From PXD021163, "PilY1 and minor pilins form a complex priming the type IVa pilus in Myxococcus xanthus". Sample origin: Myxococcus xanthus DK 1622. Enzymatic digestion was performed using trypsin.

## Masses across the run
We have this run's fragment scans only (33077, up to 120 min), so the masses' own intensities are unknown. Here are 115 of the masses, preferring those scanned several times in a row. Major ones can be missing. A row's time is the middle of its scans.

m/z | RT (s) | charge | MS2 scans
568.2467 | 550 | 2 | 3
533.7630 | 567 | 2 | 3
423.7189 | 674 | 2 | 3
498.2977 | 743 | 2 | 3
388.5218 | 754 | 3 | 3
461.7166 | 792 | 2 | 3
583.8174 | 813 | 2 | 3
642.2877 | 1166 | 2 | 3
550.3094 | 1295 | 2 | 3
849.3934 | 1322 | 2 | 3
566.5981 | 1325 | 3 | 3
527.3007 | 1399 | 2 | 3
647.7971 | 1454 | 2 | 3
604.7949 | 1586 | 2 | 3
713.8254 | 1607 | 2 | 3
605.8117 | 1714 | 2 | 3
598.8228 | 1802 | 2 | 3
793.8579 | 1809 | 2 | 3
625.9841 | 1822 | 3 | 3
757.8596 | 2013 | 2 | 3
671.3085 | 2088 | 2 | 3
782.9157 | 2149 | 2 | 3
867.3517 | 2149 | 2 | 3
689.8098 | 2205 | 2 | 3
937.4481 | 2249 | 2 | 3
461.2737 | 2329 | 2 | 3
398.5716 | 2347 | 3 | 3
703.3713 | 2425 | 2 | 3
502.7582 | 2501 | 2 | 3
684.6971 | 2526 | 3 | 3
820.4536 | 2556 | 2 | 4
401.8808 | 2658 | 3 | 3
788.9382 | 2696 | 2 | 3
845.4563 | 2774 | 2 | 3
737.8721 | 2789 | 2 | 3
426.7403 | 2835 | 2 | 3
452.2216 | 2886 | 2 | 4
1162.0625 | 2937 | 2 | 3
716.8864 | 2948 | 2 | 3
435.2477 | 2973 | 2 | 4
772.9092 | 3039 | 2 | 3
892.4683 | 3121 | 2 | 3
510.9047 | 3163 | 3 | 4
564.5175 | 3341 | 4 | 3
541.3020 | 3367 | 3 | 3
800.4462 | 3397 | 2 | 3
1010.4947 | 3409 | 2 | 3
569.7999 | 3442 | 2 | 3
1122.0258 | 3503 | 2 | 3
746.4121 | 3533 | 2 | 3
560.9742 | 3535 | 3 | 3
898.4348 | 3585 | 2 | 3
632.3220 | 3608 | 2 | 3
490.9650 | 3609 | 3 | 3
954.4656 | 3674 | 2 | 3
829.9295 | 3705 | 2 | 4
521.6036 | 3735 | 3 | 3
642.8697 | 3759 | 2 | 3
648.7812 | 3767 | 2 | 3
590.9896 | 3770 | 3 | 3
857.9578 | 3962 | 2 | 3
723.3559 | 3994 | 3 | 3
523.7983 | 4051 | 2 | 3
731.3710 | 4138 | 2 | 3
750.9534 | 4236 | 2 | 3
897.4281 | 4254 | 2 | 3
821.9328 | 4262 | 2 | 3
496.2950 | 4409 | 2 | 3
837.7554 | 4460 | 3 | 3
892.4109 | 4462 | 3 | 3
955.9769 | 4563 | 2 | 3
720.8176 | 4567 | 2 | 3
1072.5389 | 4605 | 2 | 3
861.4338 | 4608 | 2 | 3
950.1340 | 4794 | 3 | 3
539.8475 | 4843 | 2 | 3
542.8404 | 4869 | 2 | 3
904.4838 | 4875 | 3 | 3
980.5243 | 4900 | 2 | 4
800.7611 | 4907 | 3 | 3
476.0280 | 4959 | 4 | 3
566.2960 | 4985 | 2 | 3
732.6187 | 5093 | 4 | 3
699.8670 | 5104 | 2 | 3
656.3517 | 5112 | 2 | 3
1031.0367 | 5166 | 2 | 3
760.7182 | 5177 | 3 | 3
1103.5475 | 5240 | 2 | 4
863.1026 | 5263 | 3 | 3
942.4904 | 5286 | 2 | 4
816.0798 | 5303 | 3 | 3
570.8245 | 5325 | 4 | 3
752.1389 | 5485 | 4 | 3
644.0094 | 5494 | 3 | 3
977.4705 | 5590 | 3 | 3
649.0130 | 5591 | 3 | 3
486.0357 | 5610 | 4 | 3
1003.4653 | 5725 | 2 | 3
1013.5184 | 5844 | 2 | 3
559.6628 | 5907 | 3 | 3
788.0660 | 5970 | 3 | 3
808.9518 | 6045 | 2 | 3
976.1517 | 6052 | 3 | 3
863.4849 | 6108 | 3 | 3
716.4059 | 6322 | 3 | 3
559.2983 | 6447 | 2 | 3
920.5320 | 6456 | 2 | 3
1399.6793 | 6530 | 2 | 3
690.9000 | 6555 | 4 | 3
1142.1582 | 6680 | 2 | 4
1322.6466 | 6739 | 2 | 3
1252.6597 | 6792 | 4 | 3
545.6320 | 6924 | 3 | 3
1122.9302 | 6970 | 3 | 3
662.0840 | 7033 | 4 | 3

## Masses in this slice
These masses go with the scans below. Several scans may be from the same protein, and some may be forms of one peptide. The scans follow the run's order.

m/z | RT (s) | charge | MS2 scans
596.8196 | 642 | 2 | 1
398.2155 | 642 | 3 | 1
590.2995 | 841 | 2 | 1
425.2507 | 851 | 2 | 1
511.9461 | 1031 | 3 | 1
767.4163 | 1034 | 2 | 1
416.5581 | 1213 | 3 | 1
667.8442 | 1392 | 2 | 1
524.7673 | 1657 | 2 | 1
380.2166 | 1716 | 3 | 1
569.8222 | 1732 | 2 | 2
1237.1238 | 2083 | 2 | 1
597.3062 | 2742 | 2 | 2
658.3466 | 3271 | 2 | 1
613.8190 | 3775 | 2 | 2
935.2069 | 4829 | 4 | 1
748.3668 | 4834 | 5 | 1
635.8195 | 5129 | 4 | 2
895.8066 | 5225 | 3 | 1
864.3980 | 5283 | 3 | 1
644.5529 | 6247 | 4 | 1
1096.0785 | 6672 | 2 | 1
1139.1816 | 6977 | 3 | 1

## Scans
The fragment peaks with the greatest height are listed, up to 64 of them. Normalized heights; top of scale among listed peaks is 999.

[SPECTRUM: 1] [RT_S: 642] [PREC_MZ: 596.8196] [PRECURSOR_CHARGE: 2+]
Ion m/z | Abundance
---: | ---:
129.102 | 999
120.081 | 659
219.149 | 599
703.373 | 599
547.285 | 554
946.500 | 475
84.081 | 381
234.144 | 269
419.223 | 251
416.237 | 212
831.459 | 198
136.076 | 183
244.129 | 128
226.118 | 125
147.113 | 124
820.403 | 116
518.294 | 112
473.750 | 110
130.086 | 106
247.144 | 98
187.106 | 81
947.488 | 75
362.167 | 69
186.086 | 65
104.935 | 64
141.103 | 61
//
Best hit: VFDKGQVGQSK (very high)
Marked peaks:
- y1+, 147.113
- y2+, 234.144
- y4+, 419.223
- y5+, 518.294
- y7+, 703.373
- y8+, 831.459
- y8++, 416.237
- y9+, 946.500
- y9++, 473.750
- b2+, 247.144
- b3+, 362.167
- b5+, 547.285
- y1-H2O+, 129.102
- y1-NH3+, 130.086
- a2+, 219.149
- int(GQ), 186.086
- int(DK), 244.129
- imm. K-NH3, 84.081
- imm. F, 120.081

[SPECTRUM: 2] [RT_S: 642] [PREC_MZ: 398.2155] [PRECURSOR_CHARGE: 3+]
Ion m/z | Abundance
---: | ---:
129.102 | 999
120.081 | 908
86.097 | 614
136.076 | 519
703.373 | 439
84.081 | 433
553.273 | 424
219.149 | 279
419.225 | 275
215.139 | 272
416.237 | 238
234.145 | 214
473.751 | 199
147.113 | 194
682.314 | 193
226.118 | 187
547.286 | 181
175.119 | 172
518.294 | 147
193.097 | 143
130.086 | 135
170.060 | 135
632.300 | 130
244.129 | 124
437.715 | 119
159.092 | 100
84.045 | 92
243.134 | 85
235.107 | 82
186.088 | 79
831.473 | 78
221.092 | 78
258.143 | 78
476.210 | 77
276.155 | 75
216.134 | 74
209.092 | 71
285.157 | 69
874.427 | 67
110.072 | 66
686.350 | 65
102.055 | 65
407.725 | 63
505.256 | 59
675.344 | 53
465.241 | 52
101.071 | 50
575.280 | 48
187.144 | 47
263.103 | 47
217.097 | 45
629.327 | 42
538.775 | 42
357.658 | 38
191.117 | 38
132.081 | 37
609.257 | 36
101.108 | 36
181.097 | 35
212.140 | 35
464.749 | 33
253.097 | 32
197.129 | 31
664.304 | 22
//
Same neutral mass as scan 1, in a different charge state and at about the same time. The peaks in common include that scan's y1+, y2+, y4+, y5+, y7+, y8+, y8++ and y9++.
Best hit: VFDKGQVGQSK (very high)
Marked peaks:
- y1+, 147.113
- y2+, 234.145
- y4+, 419.225
- y5+, 518.294
- y7+, 703.373
- y8+, 831.473
- y8++, 416.237
- y9++, 473.751
- b5+, 547.286
- b6+, 675.344
- y1-H2O+, 129.102
- y1-NH3+, 130.086
- y2-H2O+, 216.134
- y6-NH3+, 629.327
- y7-NH3+, 686.350
- y8-NH3++, 407.725
- y9-H2O++, 464.749
- y9-NH3++, 465.241
- y10-NH3++, 538.775
- a2+, 219.149
- int(GQV), 285.157
- imm. Q-NH3, 84.045
- imm. K-NH3, 84.081
- imm. Q, 101.071
- imm. K, 101.108
- imm. F, 120.081

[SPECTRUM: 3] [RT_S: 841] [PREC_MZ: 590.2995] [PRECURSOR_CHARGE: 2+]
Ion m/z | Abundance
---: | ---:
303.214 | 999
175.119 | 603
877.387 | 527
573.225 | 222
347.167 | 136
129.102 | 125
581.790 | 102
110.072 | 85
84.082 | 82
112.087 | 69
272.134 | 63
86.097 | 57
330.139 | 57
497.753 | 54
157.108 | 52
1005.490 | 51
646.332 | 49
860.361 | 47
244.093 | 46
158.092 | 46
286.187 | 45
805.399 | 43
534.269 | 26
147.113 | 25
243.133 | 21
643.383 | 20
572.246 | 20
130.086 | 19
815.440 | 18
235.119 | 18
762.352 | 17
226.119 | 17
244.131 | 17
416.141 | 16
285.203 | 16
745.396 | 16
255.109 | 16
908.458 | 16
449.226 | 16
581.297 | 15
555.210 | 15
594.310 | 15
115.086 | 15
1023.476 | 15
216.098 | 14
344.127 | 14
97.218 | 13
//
Best hit: RDYVPMDKR (very high)
Marked peaks:
- y1+, 175.119
- y2+, 303.214
- y5+, 646.332
- y6+, 745.396
- y7+, 908.458
- y8+, 1023.476
- b2+, 272.134
- b4+, 534.269
- b6+, 762.352
- b7+, 877.387
- b8+, 1005.490
- y1-H2O+, 157.108
- y1-NH3+, 158.092
- y2-H2O+, 285.203
- y2-NH3+, 286.187
- b2-NH3+, 255.109
- b7-NH3+, 860.361
- precursor-H2O++, 581.297
- precursor-NH3++, 581.790
- int(DK), 244.131
- int(PMD), 344.127
- imm. K-NH3, 84.082
- imm. R-NH3, 112.087

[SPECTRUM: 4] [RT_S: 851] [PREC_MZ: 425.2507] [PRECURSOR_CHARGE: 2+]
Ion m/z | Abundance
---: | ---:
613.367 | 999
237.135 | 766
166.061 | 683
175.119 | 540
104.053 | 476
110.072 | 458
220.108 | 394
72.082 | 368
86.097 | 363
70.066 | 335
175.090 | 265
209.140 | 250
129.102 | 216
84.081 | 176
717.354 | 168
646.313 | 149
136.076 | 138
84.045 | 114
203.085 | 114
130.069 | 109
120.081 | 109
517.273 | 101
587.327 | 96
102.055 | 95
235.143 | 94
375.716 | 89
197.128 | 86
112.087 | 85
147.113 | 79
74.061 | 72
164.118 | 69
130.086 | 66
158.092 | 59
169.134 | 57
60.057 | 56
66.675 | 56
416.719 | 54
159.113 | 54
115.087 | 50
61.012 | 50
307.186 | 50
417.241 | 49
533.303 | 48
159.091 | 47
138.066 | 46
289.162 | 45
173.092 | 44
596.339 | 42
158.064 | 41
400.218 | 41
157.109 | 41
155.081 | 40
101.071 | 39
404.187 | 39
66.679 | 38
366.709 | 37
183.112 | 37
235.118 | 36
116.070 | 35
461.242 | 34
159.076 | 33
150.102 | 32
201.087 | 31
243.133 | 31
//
Best hit: VHPVLER (high)
Marked peaks:
- y1+, 175.119
- y3+, 417.241
- y5+, 613.367
- y5++, 307.186
- y6++, 375.716
- b2+, 237.135
- y1-H2O+, 157.109
- y1-NH3+, 158.092
- y3-NH3+, 400.218
- y5-NH3+, 596.339
- y6-H2O++, 366.709
- a2+, 209.140
- int(PV-CO), 169.134
- int(PV), 197.128
- int(HP), 235.118
- int(LE), 243.133
- imm. P, 70.066
- imm. V, 72.082
- imm. E-H2O, 84.045
- imm. L/I, 86.097
- imm. E, 102.055
- imm. H, 110.072
- imm. R-NH3, 112.087

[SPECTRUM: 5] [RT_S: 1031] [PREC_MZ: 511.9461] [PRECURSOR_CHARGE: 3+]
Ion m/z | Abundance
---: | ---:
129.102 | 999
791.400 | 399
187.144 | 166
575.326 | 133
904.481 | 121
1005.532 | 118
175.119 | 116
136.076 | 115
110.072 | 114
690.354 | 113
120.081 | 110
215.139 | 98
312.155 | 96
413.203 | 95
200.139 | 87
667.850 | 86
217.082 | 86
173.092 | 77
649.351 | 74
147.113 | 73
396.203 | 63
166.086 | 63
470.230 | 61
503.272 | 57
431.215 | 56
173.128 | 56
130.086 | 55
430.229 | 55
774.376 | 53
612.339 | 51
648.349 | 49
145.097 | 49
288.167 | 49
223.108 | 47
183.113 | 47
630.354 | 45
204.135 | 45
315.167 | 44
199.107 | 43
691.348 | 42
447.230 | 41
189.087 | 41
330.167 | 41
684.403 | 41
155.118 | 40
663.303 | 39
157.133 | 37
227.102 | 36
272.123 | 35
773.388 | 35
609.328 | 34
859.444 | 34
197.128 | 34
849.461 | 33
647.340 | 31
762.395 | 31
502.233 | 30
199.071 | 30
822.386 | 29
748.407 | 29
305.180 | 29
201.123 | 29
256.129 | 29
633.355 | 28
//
Best hit: AKDTLTITDNRTGK (very high)
Marked peaks:
- y1+, 147.113
- y2+, 204.135
- y3+, 305.180
- y5+, 575.326
- y5++, 288.167
- y6+, 690.354
- y7+, 791.400
- y7++, 396.203
- y8+, 904.481
- y9+, 1005.532
- y9++, 503.272
- y12++, 667.850
- b2+, 200.139
- b3+, 315.167
- y1-H2O+, 129.102
- y1-NH3+, 130.086
- y7-H2O+, 773.388
- y7-NH3+, 774.376
- b2-NH3+, 183.113
- b6-H2O+, 612.339
- int(DTL-H2O), 312.155
- int(DTL), 330.167
- int(DTLT), 431.215

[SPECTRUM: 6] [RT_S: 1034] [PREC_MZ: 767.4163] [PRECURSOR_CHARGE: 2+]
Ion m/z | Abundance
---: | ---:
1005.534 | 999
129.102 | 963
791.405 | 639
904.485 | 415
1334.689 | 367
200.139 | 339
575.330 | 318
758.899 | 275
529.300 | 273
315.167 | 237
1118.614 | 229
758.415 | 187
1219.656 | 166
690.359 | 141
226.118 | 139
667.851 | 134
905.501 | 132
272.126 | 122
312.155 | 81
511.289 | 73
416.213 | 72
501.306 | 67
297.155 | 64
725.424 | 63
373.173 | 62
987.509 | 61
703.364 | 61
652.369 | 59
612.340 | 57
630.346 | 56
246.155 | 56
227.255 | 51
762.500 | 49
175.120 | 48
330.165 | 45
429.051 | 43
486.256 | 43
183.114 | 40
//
Same neutral mass as scan 5, at another charge and at about the same time. Recurring here: that scan's b2+, b3+, y5+, y6+, y7+, y8+, y9+ and y12++.
Best hit: AKDTLTITDNRTGK (very high)
Marked peaks:
- y5+, 575.330
- y6+, 690.359
- y7+, 791.405
- y8+, 904.485
- y9+, 1005.534
- y10+, 1118.614
- y11+, 1219.656
- y12+, 1334.689
- y12++, 667.851
- b2+, 200.139
- b3+, 315.167
- b4+, 416.213
- b5+, 529.300
- b6+, 630.346
- y1-H2O+, 129.102
- y9-H2O+, 987.509
- b2-NH3+, 183.114
- b3-H2O+, 297.155
- b5-H2O+, 511.289
- b6-H2O+, 612.340
- b7-H2O+, 725.424
- a5+, 501.306
- precursor-H2O++, 758.415
- precursor-NH3++, 758.899
- int(DTL-H2O), 312.155
- int(DTL), 330.165

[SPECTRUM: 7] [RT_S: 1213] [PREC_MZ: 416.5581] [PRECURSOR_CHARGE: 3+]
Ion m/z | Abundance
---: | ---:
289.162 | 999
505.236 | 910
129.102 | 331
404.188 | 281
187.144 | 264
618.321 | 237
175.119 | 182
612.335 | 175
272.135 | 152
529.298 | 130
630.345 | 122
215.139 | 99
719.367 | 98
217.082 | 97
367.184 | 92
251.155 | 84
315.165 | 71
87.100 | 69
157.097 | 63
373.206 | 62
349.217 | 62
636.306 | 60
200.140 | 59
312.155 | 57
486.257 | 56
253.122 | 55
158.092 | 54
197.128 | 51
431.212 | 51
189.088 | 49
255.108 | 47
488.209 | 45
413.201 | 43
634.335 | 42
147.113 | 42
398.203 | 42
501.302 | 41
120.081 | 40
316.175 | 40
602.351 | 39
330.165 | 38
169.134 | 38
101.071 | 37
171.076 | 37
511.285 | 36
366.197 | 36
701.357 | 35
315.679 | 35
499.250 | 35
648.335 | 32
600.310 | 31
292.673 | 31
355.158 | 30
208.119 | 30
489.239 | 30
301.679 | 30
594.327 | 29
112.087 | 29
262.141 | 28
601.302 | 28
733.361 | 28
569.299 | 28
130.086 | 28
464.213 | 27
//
Relative to scan 5, this peptide measures about 286.16 Da lighter. Shared peaks include that scan's b2+ and b3+. Shifted by that mass, divided by the ion's charge: scan 5's y5+ to 289.162 (y2+ here), y6+ to 404.188 (y3+ here), y7+ to 505.236 (y4+ here), y7++ to 253.122 (y4++ here), y8+ to 618.321 (y5+ here).
Best hit: AKDTLTITDNR (very high)
Marked peaks:
- y1+, 175.119
- y2+, 289.162
- y3+, 404.188
- y4+, 505.236
- y4++, 253.122
- y5+, 618.321
- y6+, 719.367
- b2+, 200.140
- b3+, 315.165
- b5+, 529.298
- b6+, 630.345
- b6++, 315.679
- y1-NH3+, 158.092
- y2-NH3+, 272.135
- y4-NH3+, 488.209
- y5-H2O+, 600.310
- y6-H2O+, 701.357
- b4-H2O+, 398.203
- b5-H2O+, 511.285
- b6-H2O+, 612.335
- a5+, 501.302
- a6+, 602.351
- int(TL-CO), 187.144
- int(DT-CO), 189.088
- int(TL-H2O), 197.128
- int(TL), 215.139
- int(DT), 217.082
- int(DTL-H2O), 312.155
- int(DTL), 330.165
- int(DTLT), 431.212
- imm. R-NH3, 112.087

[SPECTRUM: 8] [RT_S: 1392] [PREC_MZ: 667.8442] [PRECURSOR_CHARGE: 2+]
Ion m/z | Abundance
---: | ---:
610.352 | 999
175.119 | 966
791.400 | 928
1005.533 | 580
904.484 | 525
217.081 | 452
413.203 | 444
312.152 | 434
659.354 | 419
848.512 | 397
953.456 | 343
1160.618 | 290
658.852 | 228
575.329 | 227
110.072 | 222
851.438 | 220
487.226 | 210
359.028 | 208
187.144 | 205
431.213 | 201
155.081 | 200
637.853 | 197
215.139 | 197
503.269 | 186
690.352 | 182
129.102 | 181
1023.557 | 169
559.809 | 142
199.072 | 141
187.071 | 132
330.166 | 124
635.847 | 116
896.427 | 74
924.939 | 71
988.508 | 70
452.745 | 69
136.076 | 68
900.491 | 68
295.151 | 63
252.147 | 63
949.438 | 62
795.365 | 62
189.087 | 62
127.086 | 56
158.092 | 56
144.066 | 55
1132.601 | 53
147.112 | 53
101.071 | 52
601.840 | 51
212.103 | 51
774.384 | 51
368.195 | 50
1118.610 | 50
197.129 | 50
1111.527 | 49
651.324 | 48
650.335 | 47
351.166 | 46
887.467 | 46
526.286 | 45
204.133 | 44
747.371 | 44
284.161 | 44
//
Relative to scan 5, this peptide measures about 199.14 Da lighter. Recurring here: scan 5's y1+, y2+, y5+, y6+, y7+, y8+, y9+ and y9++.
Best hit: DTLTITDNRTGK (high)
Marked peaks:
- y1+, 147.112
- y2+, 204.133
- y5+, 575.329
- y6+, 690.352
- y7+, 791.400
- y8+, 904.484
- y8++, 452.745
- y9+, 1005.533
- y9++, 503.269
- y10+, 1118.610
- y10++, 559.809
- b2+, 217.081
- b3+, 330.166
- b4+, 431.213
- y1-H2O+, 129.102
- y9-NH3+, 988.508
- b2-H2O+, 199.072
- b3-H2O+, 312.152
- b4-H2O+, 413.203
- b5-H2O+, 526.286
- a2+, 189.087
- int(TL-CO), 187.144
- int(TL-H2O), 197.129
- int(TL), 215.139
- int(TDNR), 487.226

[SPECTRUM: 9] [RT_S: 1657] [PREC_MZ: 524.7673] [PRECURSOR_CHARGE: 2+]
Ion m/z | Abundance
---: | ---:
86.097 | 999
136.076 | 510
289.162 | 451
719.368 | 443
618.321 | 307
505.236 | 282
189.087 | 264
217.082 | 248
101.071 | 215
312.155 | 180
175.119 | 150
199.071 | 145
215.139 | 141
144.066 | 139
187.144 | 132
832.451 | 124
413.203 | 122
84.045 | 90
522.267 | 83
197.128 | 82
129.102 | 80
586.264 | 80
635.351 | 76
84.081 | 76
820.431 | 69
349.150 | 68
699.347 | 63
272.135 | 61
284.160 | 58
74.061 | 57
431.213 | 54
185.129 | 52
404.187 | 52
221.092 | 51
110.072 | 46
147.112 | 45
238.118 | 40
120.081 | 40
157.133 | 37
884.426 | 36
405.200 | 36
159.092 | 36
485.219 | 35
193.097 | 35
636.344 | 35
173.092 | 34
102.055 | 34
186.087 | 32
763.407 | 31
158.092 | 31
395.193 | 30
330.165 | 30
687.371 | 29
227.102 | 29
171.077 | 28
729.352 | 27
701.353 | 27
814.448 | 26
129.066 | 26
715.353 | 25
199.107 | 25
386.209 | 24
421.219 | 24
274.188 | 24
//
Against scan 7, the neutral mass is about 199.13 Da lighter. Recurring here: that scan's y1+, y2+, y3+, y4+, y5+ and y6+. Moved by the same mass: scan 7's b5+ to 330.165 (b3+ here), b6+ to 431.213 (b4+ here).
Best hit: DTLTITDNR (very high)
Marked peaks:
- y1+, 175.119
- y2+, 289.162
- y3+, 404.187
- y4+, 505.236
- y5+, 618.321
- y6+, 719.368
- y7+, 832.451
- b2+, 217.082
- b3+, 330.165
- b4+, 431.213
- y1-NH3+, 158.092
- y2-NH3+, 272.135
- y6-H2O+, 701.353
- y7-H2O+, 814.448
- b2-H2O+, 199.071
- b3-H2O+, 312.155
- b4-H2O+, 413.203
- a2+, 189.087
- int(TL-CO), 187.144
- int(TL-H2O), 197.128
- int(TL), 215.139
- imm. T, 74.061
- imm. L/I, 86.097
Likely interfering peptide: YGQLTYM(+15.99)R (2+, m/z 524.25): b2+ 221.092, b3+ 349.150, y3+ 485.219, y4+ 586.264, y5+ 699.347, y7+ 884.426

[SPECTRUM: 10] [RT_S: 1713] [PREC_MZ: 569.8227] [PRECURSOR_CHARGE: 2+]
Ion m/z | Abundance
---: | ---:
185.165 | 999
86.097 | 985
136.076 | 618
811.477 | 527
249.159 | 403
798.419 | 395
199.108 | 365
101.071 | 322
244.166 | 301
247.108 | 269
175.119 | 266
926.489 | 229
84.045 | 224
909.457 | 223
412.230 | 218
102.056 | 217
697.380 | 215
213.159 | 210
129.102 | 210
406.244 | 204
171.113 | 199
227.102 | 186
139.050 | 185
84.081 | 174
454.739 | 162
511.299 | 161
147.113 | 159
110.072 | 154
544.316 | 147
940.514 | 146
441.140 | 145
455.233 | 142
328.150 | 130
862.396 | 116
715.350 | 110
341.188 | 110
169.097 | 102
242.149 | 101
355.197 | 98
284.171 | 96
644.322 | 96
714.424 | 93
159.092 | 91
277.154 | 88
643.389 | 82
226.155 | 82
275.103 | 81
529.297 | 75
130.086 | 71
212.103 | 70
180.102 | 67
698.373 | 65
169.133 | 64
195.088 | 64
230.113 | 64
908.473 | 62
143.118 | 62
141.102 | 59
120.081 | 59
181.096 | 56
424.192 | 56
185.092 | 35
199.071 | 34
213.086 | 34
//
Best hit: VIQTWVAGHK (very high)
Marked peaks:
- y1+, 147.113
- y2+, 284.171
- y3+, 341.188
- y4+, 412.230
- y5+, 511.299
- y6+, 697.380
- y7+, 798.419
- y8+, 926.489
- b2+, 213.159
- y1-H2O+, 129.102
- y1-NH3+, 130.086
- y8-H2O+, 908.473
- y8-NH3+, 909.457
- y8-H2O++, 454.739
- y8-NH3++, 455.233
- a2+, 185.165
- imm. Q-NH3, 84.045
- imm. K-NH3, 84.081
- imm. L/I, 86.097
- imm. Q, 101.071
- imm. H, 110.072
- imm. W, 159.092

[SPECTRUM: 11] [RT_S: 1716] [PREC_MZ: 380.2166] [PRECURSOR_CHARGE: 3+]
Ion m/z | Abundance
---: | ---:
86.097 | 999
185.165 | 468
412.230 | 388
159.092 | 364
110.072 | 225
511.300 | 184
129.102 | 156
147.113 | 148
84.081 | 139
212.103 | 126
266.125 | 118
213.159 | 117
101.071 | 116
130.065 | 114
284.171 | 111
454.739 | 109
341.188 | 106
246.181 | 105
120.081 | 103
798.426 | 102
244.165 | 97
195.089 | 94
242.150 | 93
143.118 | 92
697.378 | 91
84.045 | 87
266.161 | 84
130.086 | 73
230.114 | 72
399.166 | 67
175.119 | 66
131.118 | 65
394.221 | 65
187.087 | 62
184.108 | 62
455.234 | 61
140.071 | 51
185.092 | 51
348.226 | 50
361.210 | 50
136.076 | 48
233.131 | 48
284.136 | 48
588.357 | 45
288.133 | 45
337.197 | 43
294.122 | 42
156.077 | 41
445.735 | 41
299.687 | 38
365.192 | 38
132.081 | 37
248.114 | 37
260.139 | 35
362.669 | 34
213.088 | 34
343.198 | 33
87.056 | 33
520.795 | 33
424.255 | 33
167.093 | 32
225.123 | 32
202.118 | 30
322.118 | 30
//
Same neutral mass as scan 10, in a different charge state and at about the same time. The peaks in common include that scan's b2+, y1+, y2+, y4+, y5+, y6+ and y7+.
Best hit: VIQTWVAGHK (very high)
Marked peaks:
- y1+, 147.113
- y2+, 284.171
- y4+, 412.230
- y5+, 511.300
- y6+, 697.378
- y7+, 798.426
- b2+, 213.159
- y1-H2O+, 129.102
- y1-NH3+, 130.086
- y2-H2O+, 266.161
- y4-H2O+, 394.221
- y8-H2O++, 454.739
- y8-NH3++, 455.234
- b4-H2O+, 424.255
- a2+, 185.165
- int(GH-CO), 167.093
- int(GH), 195.089
- int(QT-CO), 202.118
- int(QT-H2O), 212.103
- int(QT), 230.114
- int(IQ), 242.150
- int(TW-CO), 260.139
- int(AGH), 266.125
- int(TW), 288.133
- int(IQT), 343.198
- int(VAGH), 365.192
- imm. Q-NH3, 84.045
- imm. K-NH3, 84.081
- imm. L/I, 86.097
- imm. Q, 101.071
- imm. H, 110.072
- imm. W, 159.092

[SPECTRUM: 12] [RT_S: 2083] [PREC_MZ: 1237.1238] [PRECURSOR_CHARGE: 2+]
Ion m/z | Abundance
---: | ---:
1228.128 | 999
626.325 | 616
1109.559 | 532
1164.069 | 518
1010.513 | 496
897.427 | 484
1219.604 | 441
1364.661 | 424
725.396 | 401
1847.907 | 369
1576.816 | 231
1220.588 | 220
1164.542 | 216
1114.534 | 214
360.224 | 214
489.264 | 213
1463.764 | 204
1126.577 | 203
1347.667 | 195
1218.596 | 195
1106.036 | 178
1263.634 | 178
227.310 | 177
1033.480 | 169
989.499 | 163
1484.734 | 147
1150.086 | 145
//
Best hit: ELQQFNHLVTHHTYVHENVK (very high)
Marked peaks:
- y3+, 360.224
- y4+, 489.264
- y5+, 626.325
- y6+, 725.396
- y8+, 989.499
- y9+, 1126.577
- y10+, 1263.634
- y11+, 1364.661
- y12+, 1463.764
- y13+, 1576.816
- b7+, 897.427
- b8+, 1010.513
- b9+, 1109.559
- b11+, 1347.667
- b12+, 1484.734
- b15+, 1847.907
- b18++, 1114.534
- b19++, 1164.069
- b18-NH3++, 1106.036
- precursor-H2O++, 1228.128

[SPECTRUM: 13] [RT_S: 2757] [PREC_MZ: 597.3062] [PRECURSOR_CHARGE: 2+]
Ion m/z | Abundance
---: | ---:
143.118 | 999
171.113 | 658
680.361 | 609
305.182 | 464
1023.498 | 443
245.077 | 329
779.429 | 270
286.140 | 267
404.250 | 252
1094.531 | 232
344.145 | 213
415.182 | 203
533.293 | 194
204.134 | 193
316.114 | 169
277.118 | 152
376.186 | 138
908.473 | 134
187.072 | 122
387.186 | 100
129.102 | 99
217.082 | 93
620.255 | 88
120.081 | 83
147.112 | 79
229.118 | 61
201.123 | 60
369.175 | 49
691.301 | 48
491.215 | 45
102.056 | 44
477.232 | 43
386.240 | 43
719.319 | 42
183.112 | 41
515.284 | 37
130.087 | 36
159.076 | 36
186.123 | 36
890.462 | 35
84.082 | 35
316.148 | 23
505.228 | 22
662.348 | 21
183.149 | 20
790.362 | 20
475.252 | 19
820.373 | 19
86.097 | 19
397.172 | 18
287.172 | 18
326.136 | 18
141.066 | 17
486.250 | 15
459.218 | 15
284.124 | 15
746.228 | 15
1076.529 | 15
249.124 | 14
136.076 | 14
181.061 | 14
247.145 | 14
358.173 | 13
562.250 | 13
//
Best hit: VADEVFEVTGK (very high)
Marked peaks:
- y1+, 147.112
- y2+, 204.134
- y3+, 305.182
- y4+, 404.250
- y5+, 533.293
- y6+, 680.361
- y7+, 779.429
- y8+, 908.473
- y9+, 1023.498
- y10+, 1094.531
- b2+, 171.113
- b3+, 286.140
- b4+, 415.182
- b7+, 790.362
- y1-H2O+, 129.102
- y1-NH3+, 130.087
- y2-H2O+, 186.123
- y3-H2O+, 287.172
- y4-H2O+, 386.240
- y5-H2O+, 515.284
- y6-H2O+, 662.348
- y8-H2O+, 890.462
- y10-H2O+, 1076.529
- b4-H2O+, 397.172
- a2+, 143.118
- a4+, 387.186
- int(TG-H2O), 141.066
- int(TG), 159.076
- int(VT-H2O), 183.112
- int(AD), 187.072
- int(VT), 201.123
- int(DE-CO), 217.082
- int(EV), 229.118
- int(DE), 245.077
- int(VF), 247.145
- int(FE-CO), 249.124
- int(FE), 277.118
- int(ADE), 316.114
- int(DEV-H2O), 326.136
- int(DEV), 344.145
- int(EVF), 376.186
- int(VFEV), 475.252
- int(FEVT), 477.232
- int(DEVF), 491.215
- int(EVFE), 505.228
- imm. K-NH3, 84.082
- imm. E, 102.056
- imm. F, 120.081

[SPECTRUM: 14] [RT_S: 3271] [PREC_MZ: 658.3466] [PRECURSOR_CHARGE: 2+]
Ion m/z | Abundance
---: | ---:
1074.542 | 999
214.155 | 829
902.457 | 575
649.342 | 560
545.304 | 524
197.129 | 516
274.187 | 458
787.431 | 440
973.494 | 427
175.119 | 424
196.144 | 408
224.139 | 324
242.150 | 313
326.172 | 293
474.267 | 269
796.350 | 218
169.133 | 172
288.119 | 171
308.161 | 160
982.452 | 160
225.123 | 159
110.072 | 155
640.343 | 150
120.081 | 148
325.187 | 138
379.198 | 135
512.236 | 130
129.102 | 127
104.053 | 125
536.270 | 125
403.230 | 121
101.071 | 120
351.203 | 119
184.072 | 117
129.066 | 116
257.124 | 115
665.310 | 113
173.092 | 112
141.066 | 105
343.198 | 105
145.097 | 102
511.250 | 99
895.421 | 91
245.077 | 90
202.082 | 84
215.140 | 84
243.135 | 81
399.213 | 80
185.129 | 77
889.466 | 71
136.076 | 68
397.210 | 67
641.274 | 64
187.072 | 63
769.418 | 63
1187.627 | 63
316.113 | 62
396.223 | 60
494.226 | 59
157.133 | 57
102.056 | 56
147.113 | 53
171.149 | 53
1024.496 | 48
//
Best hit: QLTADELAAEVR (very high)
Marked peaks:
- y1+, 175.119
- y2+, 274.187
- y3+, 403.230
- y4+, 474.267
- y5+, 545.304
- y7+, 787.431
- y8+, 902.457
- y9+, 973.494
- y10+, 1074.542
- y11+, 1187.627
- b2+, 242.150
- b3+, 343.198
- y7-H2O+, 769.418
- b2-H2O+, 224.139
- b2-NH3+, 225.123
- b3-H2O+, 325.187
- b3-NH3+, 326.172
- b4-H2O+, 396.223
- b4-NH3+, 397.210
- b5-H2O+, 511.250
- b5-NH3+, 512.236
- b6-NH3+, 641.274
- b10-H2O+, 1024.496
- a1+, 101.071
- a2+, 214.155
- precursor-H2O++, 649.342
- int(TA-CO), 145.097
- int(LA-CO), 157.133
- int(TA), 173.092
- int(LA), 185.129
- int(AD), 187.072
- int(LT-H2O), 197.129
- int(LT), 215.140
- int(EL), 243.135
- int(DE), 245.077
- int(TAD), 288.119
- int(ADE), 316.113
- imm. E, 102.056

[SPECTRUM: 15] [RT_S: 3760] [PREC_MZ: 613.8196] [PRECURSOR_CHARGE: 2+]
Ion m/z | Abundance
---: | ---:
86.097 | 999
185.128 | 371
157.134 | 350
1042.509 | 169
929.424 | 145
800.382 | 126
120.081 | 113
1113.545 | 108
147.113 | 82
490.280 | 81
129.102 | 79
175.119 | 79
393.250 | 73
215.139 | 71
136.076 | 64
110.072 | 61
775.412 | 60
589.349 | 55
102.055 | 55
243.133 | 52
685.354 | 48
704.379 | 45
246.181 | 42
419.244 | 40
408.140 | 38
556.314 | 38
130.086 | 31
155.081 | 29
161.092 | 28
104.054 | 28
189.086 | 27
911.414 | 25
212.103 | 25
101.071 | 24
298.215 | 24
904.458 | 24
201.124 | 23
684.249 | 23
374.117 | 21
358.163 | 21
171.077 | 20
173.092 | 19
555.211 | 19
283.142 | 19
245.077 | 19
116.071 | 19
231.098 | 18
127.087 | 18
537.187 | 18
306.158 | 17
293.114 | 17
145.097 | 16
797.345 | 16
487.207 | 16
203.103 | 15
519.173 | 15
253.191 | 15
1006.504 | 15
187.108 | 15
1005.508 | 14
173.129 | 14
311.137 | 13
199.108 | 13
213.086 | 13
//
Best hit: IALEDEYFVK (very high)
Marked peaks:
- y1+, 147.113
- y2+, 246.181
- y3+, 393.250
- y4+, 556.314
- y5+, 685.354
- y6+, 800.382
- y7+, 929.424
- y8+, 1042.509
- y9+, 1113.545
- b2+, 185.128
- b3+, 298.215
- y1-H2O+, 129.102
- y1-NH3+, 130.086
- y7-H2O+, 911.414
- a2+, 157.134
- int(LE-CO), 215.139
- int(LE), 243.133
- int(ED), 245.077
- int(YF-CO), 283.142
- int(EY), 293.114
- int(YF), 311.137
- int(LED), 358.163
- int(EDE), 374.117
- int(DEY), 408.140
- int(LEDE), 487.207
- int(EDEY), 537.187
- int(DEYF), 555.211
- imm. L/I, 86.097
- imm. E, 102.055
- imm. F, 120.081
- imm. Y, 136.076

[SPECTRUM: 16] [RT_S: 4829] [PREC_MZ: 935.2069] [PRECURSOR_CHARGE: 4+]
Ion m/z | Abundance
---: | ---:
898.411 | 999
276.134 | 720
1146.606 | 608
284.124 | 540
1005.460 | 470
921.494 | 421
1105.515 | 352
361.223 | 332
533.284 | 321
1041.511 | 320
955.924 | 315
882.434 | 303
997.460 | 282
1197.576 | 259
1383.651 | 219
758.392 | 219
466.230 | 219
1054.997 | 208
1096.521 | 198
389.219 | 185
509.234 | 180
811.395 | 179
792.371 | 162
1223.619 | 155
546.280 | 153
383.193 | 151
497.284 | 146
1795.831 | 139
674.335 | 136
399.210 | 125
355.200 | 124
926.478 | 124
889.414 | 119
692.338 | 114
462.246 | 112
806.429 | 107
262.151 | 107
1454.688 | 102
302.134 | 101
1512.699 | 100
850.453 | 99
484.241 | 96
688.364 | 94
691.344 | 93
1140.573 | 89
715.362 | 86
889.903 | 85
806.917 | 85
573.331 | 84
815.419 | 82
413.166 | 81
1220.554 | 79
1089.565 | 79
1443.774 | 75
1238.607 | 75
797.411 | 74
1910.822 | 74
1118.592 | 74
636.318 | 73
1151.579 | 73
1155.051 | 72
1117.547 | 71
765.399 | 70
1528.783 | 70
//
Best hit: AFGLPGGHLAPGAPADVTVVDPDAEWTVDAHQFHSR (very high)
Marked peaks:
- y2+, 262.151
- y3+, 399.210
- y4+, 546.280
- y5+, 674.335
- y6+, 811.395
- y7+, 882.434
- y8+, 997.460
- y9+, 1096.521
- y10+, 1197.576
- y11+, 1383.651
- y12+, 1512.699
- y13++, 792.371
- y15++, 898.411
- y16++, 955.924
- y17++, 1005.460
- y18++, 1054.997
- y19++, 1105.515
- y20++, 1155.051
- b3+, 276.134
- b4+, 389.219
- b9+, 850.453
- b10+, 921.494
- b13+, 1146.606
- b16++, 715.362
- b17+, 1528.783
- b18++, 815.419
- y15-H2O++, 889.414
- y15-NH3++, 889.903
- a4+, 361.223
- int(PAD), 284.124
- int(PADV), 383.193
- int(PDAE), 413.166
- int(PGGHL), 462.246
- int(PADVT), 484.241
- int(PGAPAD), 509.234
- int(PGGHLA), 533.284

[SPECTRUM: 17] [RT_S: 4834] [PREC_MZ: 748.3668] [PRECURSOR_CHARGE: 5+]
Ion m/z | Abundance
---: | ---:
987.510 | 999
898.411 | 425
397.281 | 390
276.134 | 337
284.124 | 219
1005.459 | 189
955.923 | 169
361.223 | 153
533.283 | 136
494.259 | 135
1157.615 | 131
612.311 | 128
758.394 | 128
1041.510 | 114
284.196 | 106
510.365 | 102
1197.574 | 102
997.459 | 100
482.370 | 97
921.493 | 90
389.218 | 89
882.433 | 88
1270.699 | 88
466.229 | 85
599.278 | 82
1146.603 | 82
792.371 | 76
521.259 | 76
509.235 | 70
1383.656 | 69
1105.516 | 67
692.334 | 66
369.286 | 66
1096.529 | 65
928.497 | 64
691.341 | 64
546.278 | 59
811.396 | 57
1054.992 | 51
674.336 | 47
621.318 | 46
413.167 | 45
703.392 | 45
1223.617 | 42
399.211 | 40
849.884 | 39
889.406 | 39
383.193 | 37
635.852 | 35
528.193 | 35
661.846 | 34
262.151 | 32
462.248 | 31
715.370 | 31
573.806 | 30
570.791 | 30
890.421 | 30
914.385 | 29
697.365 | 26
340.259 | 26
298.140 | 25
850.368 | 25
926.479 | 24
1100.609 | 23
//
Same neutral mass as scan 16, in a different charge state and at about the same time. Shared peaks include that scan's y10+, y11+, y13++, y15++, y16++, y17++, y18++ and y19++.
Best hit: AFGLPGGHLAPGAPADVTVVDPDAEWTVDAHQFHSR (very high)
Marked peaks:
- y2+, 262.151
- y3+, 399.211
- y4+, 546.278
- y5+, 674.336
- y6+, 811.396
- y7+, 882.433
- y8+, 997.459
- y9+, 1096.529
- y10+, 1197.574
- y11+, 1383.656
- y11++, 692.334
- y13++, 792.371
- y14++, 849.884
- y15++, 898.411
- y15+++, 599.278
- y16++, 955.923
- y17++, 1005.459
- y18++, 1054.992
- y19++, 1105.516
- b3+, 276.134
- b4+, 389.218
- b10+, 921.493
- b13+, 1146.603
- b13++, 573.806
- b16++, 715.370
- y15-H2O++, 889.406
- a4+, 361.223
- int(PAD), 284.124
- int(PADV), 383.193
- int(PDAE), 413.167
- int(PGGHL), 462.248
- int(PGAPAD), 509.235
- int(PGGHLA), 533.283
Likely interfering peptide: IIIGIPSGITEVER (2+, m/z 748.94): b3+ 340.259, b4+ 397.281, b5+ 510.365, y9+ 987.510, y11+ 1157.615, y12+ 1270.699

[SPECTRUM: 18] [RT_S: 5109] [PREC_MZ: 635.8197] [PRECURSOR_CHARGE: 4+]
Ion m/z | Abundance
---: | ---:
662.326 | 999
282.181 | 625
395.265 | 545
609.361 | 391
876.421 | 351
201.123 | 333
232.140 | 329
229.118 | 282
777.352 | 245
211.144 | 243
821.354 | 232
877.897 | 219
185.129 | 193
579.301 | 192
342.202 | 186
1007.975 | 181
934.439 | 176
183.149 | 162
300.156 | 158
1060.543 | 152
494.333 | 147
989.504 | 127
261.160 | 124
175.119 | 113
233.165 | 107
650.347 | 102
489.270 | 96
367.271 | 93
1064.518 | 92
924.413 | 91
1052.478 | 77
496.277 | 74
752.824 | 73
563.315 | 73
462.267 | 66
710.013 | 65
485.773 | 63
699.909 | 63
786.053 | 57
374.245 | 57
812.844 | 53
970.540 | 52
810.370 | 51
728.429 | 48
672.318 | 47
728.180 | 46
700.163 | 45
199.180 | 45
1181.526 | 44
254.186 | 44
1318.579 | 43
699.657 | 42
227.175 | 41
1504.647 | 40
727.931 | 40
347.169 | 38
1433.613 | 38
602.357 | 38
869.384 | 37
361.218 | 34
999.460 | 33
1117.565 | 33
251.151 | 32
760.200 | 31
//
Best hit: ALDILFILHADHEQNC(+57.02)STTSVR (very high)
Marked peaks:
- y1+, 175.119
- y3+, 361.218
- y4+, 462.267
- y5+, 563.315
- y6+, 650.347
- y7+, 810.370
- y8+, 924.413
- y9+, 1052.478
- y10+, 1181.526
- y11+, 1318.579
- y12+, 1433.613
- y13+, 1504.647
- y13++, 752.824
- y14++, 821.354
- y15++, 877.897
- y16++, 934.439
- y17++, 1007.975
- y17+++, 672.318
- y18++, 1064.518
- y18+++, 710.013
- y20+++, 786.053
- b2+, 185.129
- b3+, 300.156
- y14-NH3++, 812.844
- y15-NH3++, 869.384
- y17-NH3++, 999.460
- int(LDI), 342.202
- int(ILF), 374.245
- int(DILF), 489.270

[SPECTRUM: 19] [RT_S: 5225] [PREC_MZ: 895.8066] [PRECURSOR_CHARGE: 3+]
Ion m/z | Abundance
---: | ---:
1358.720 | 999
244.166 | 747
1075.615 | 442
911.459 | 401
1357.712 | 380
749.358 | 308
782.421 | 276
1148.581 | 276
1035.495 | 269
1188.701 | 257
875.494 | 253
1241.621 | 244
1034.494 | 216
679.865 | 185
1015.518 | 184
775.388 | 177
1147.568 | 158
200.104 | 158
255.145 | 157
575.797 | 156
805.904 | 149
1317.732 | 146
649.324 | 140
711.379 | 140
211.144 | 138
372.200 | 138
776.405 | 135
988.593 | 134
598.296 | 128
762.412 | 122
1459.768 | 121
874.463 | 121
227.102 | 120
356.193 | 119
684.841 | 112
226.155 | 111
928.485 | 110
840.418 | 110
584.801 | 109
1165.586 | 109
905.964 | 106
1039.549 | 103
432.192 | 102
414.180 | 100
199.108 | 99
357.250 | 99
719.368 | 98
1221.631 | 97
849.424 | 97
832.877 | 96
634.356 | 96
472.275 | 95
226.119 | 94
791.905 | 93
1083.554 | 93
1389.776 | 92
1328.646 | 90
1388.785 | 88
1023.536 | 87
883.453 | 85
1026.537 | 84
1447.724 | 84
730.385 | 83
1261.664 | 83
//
Best hit: TGGRPELAEKEEAEISILQNYLPK (very high)
Marked peaks:
- y2+, 244.166
- y3+, 357.250
- y5+, 634.356
- y6+, 762.412
- y7+, 875.494
- y8+, 988.593
- y9+, 1075.615
- y10+, 1188.701
- y11+, 1317.732
- y12+, 1388.785
- b4+, 372.200
- b6+, 598.296
- b7+, 711.379
- b7++, 356.193
- b8+, 782.421
- b9+, 911.459
- b10+, 1039.549
- b11++, 584.801
- b12++, 649.324
- b13++, 684.841
- b14++, 749.358
- b15++, 805.904
- b16++, 849.424
- b17++, 905.964
- b19++, 1026.537
- b20++, 1083.554
- b22++, 1221.631
- y2-H2O+, 226.155
- b11-H2O++, 575.797
- b16-H2O++, 840.418
- int(PE-CO), 199.108
- int(LP), 211.144
- int(PE), 227.102
Likely interfering peptide: AAGMTPIIC(+57.02)VGETLAER (2+, m/z 894.95): b3+ 200.104, b5+ 432.192, y8+ 874.463, y9+ 1034.494, y12+ 1357.712

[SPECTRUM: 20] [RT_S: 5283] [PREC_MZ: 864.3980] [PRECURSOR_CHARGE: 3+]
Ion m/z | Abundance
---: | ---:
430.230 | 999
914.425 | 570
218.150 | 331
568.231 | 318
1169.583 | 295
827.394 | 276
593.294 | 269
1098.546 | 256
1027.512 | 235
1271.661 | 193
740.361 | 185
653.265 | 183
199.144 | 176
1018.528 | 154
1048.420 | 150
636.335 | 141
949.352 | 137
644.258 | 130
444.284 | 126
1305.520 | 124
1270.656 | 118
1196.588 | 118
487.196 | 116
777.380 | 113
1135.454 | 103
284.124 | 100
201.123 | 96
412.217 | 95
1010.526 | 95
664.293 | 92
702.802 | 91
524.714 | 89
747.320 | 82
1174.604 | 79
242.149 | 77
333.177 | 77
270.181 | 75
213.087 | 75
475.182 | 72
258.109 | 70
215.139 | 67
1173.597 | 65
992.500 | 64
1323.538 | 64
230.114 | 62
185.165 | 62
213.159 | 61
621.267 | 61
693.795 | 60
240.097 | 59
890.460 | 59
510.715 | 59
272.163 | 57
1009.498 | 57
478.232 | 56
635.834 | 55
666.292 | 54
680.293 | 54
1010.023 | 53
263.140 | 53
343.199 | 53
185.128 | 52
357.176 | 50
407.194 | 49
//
Best hit: YDAHPMSM(+15.99)VSSTVAALSSFYPDAK (low) / YDAHPM(+15.99)SMVSSTVAALSSFYPDAK (low)
Positional isomers that this scan does not fully resolve.
Marked peaks for the first candidate:
- y2+, 218.150
- y3+, 333.177
- y4+, 430.230
- y5+, 593.294
- y6+, 740.361
- y7+, 827.394
- y8+, 914.425
- y9+, 1027.512
- y10+, 1098.546
- y11+, 1169.583
- b4+, 487.196
- b8+, 949.352
- b8++, 475.182
- b9+, 1048.420
- b9++, 524.714
- b10+, 1135.454
- b10++, 568.231
- b12+, 1323.538
- b14++, 747.320
- y2-NH3+, 201.123
- y4-H2O+, 412.217
- y9-H2O+, 1009.498
- b12-H2O+, 1305.520
- b12-H2O++, 653.265
- b13-H2O++, 702.802
- int(AL), 185.128
- int(PD), 213.087
- int(VAA), 242.149
- int(TVA), 272.163
- int(PDA), 284.124
- int(TVAA), 343.199

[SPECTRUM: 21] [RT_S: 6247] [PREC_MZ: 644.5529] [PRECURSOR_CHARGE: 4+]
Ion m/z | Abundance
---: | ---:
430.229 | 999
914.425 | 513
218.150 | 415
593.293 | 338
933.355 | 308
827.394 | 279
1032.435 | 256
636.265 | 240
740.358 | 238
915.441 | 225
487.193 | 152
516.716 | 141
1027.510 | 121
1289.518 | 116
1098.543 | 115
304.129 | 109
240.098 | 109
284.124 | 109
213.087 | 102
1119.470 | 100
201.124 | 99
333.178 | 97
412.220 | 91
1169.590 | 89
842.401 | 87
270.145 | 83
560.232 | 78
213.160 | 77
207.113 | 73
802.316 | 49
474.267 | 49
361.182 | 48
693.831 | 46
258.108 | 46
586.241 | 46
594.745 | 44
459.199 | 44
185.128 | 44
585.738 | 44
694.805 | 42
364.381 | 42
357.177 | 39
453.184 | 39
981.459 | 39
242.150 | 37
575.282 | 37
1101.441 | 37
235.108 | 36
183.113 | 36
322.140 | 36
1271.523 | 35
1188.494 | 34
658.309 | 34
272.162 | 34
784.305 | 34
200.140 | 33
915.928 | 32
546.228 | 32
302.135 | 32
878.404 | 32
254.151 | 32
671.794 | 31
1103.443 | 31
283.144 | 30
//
Best hit: YDAHPMSMVSSTVAALSSFYPDAK (very high)
Marked peaks:
- y2+, 218.150
- y3+, 333.178
- y4+, 430.229
- y5+, 593.293
- y6+, 740.358
- y7+, 827.394
- y8+, 914.425
- y9+, 1027.510
- y10+, 1098.543
- y11+, 1169.590
- b4+, 487.193
- b7+, 802.316
- b8+, 933.355
- b9+, 1032.435
- b9++, 516.716
- b10+, 1119.470
- b10++, 560.232
- y2-H2O+, 200.140
- y2-NH3+, 201.124
- y4-H2O+, 412.220
- y5-H2O+, 575.282
- b7-H2O+, 784.305
- b10-H2O+, 1101.441
- b11-H2O+, 1188.494
- b11-H2O++, 594.745
- b12-H2O+, 1289.518
- b13-H2O++, 694.805
- a3+, 322.140
- a4+, 459.199
- int(AL), 185.128
- int(SF-CO), 207.113
- int(PD), 213.087
- int(SF), 235.108
- int(VAA), 242.150
- int(TVA-H2O), 254.151
- int(TVA), 272.162
- int(PDA), 284.124

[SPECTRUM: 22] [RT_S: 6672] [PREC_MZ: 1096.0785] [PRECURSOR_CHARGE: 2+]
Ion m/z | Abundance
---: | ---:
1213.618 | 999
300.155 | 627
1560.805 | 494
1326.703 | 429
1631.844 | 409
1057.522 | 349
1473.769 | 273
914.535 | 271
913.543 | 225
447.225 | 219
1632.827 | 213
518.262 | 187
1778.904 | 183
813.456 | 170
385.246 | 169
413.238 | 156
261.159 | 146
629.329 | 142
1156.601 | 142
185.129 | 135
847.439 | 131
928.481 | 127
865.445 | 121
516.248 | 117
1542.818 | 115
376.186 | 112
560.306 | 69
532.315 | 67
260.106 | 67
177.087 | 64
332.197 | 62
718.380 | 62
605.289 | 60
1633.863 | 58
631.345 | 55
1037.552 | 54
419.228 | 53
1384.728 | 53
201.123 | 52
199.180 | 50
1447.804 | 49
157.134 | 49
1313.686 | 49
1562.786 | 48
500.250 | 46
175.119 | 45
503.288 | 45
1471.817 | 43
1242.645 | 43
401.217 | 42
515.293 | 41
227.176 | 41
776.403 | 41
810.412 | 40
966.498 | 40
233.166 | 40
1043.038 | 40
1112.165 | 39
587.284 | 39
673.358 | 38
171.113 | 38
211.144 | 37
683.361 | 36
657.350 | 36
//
Best hit: IADLFASFLGVEDRPIQAASA (very high)
Marked peaks:
- y2+, 177.087
- y5+, 447.225
- y7+, 657.350
- y8+, 813.456
- y9+, 928.481
- y10+, 1057.522
- y11+, 1156.601
- y12+, 1213.618
- y13+, 1326.703
- y14+, 1473.769
- y15+, 1560.805
- y17+, 1778.904
- b2+, 185.129
- b3+, 300.155
- b4+, 413.238
- b5+, 560.306
- b6+, 631.345
- b7+, 718.380
- b8+, 865.445
- b15+, 1631.844
- b8-H2O+, 847.439
- b20-NH3++, 1043.038
- a2+, 157.134
- a4+, 385.246
- a5+, 532.315
- int(LG), 171.113
- int(PI), 211.144
- int(LF-CO), 233.166
- int(LF), 261.159
- int(LFA), 332.197
- int(DLF), 376.186
- int(LFAS), 419.228

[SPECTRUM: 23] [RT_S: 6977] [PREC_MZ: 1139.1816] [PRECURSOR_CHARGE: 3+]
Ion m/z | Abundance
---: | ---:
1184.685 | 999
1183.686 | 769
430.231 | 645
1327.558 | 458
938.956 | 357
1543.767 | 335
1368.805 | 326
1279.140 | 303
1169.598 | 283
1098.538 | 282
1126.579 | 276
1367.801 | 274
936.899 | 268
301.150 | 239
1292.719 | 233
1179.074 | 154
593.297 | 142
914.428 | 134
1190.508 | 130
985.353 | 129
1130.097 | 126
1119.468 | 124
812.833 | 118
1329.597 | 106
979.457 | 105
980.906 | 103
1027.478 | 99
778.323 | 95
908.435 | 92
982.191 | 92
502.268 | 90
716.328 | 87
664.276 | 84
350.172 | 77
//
Relative to scan 21, the neutral mass is about 840.34 Da heavier. Shared peaks include that scan's y4+, y5+, y8+, y10+ and y11+. Moved by the same mass, divided by the ion's charge: that scan's b4+ to 1327.558 (b11+ here), b9++ to 936.899 (b16++ here).
Best hit: SFMDGFRYDAHPMSMVSSTVAALSSFYPDAK (high)
Marked peaks:
- y4+, 430.231
- y5+, 593.297
- y8+, 914.428
- y10+, 1098.538
- y11+, 1169.598
- y15+, 1543.767
- b9+, 1119.468
- b10+, 1190.508
- b11+, 1327.558
- b11++, 664.276
- b13++, 778.323
- b16++, 936.899
- b14-H2O++, 812.833
- b25-H2O++, 1329.597

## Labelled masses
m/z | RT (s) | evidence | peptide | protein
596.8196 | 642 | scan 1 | VFDKGQVGQSK | pyrC
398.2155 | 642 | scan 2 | VFDKGQVGQSK | pyrC
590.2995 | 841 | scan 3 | RDYVPMDKR | gltA
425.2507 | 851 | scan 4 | VHPVLER | gltA
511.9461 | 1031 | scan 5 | AKDTLTITDNRTGK | gltA
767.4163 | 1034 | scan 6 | AKDTLTITDNRTGK | gltA
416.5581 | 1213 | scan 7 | AKDTLTITDNR | gltA
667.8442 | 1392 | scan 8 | DTLTITDNRTGK | gltA
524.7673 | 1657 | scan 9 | DTLTITDNR | gltA
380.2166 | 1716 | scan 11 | VIQTWVAGHK | pyrC
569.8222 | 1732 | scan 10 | VIQTWVAGHK | pyrC
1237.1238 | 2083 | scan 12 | ELQQFNHLVTHHTYVHENVK | gltA
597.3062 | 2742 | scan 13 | VADEVFEVTGK | gltA
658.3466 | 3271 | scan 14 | QLTADELAAEVR | GatB/Yqey domain protein (Q1D1W8)
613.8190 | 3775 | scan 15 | IALEDEYFVK | gltA
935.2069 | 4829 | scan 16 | AFGLPGGHLAPGAPADVTVVDPDAEWTVDAHQFHSR | pyrC
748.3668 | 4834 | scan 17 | AFGLPGGHLAPGAPADVTVVDPDAEWTVDAHQFHSR | pyrC
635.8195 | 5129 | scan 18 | ALDILFILHADHEQNC(+57.02)STTSVR | gltA
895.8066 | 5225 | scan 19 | TGGRPELAEKEEAEISILQNYLPK | GatB/Yqey domain protein (Q1D1W8)
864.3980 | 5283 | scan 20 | YDAHPMSM(+15.99)VSSTVAALSSFYPDAK (site uncertain) | gltA
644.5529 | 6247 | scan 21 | YDAHPMSMVSSTVAALSSFYPDAK | gltA
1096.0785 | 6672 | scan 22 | IADLFASFLGVEDRPIQAASA | UDP-N-acetylglucosamine 2-epimerase (Q1DDB2)
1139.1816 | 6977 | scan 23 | SFMDGFRYDAHPMSMVSSTVAALSSFYPDAK | gltA

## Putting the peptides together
- Scans 1, 2, 10, 11, 16 and 17: 3 peptides of Dihydroorotase (pyrC, Q1D6L8). These scans cover residues 364-399 and 414-434 of its 437 residues.
- Scans 3, 4, 5, 6, 7, 8, 9, 12, 13, 15, 18, 20, 21 and 23: 12 peptides of Citrate synthase (gltA, Q1D6L0). These scans cover residues 2-15, 103-153, 215-243, 325-335, 348-357 and 422-430 of its 433 residues.
- Scans 14 and 19: 2 peptides of GatB/Yqey domain protein (MXAN_5202, Q1D1W8). These scans cover residues 94-129 of its 175 residues.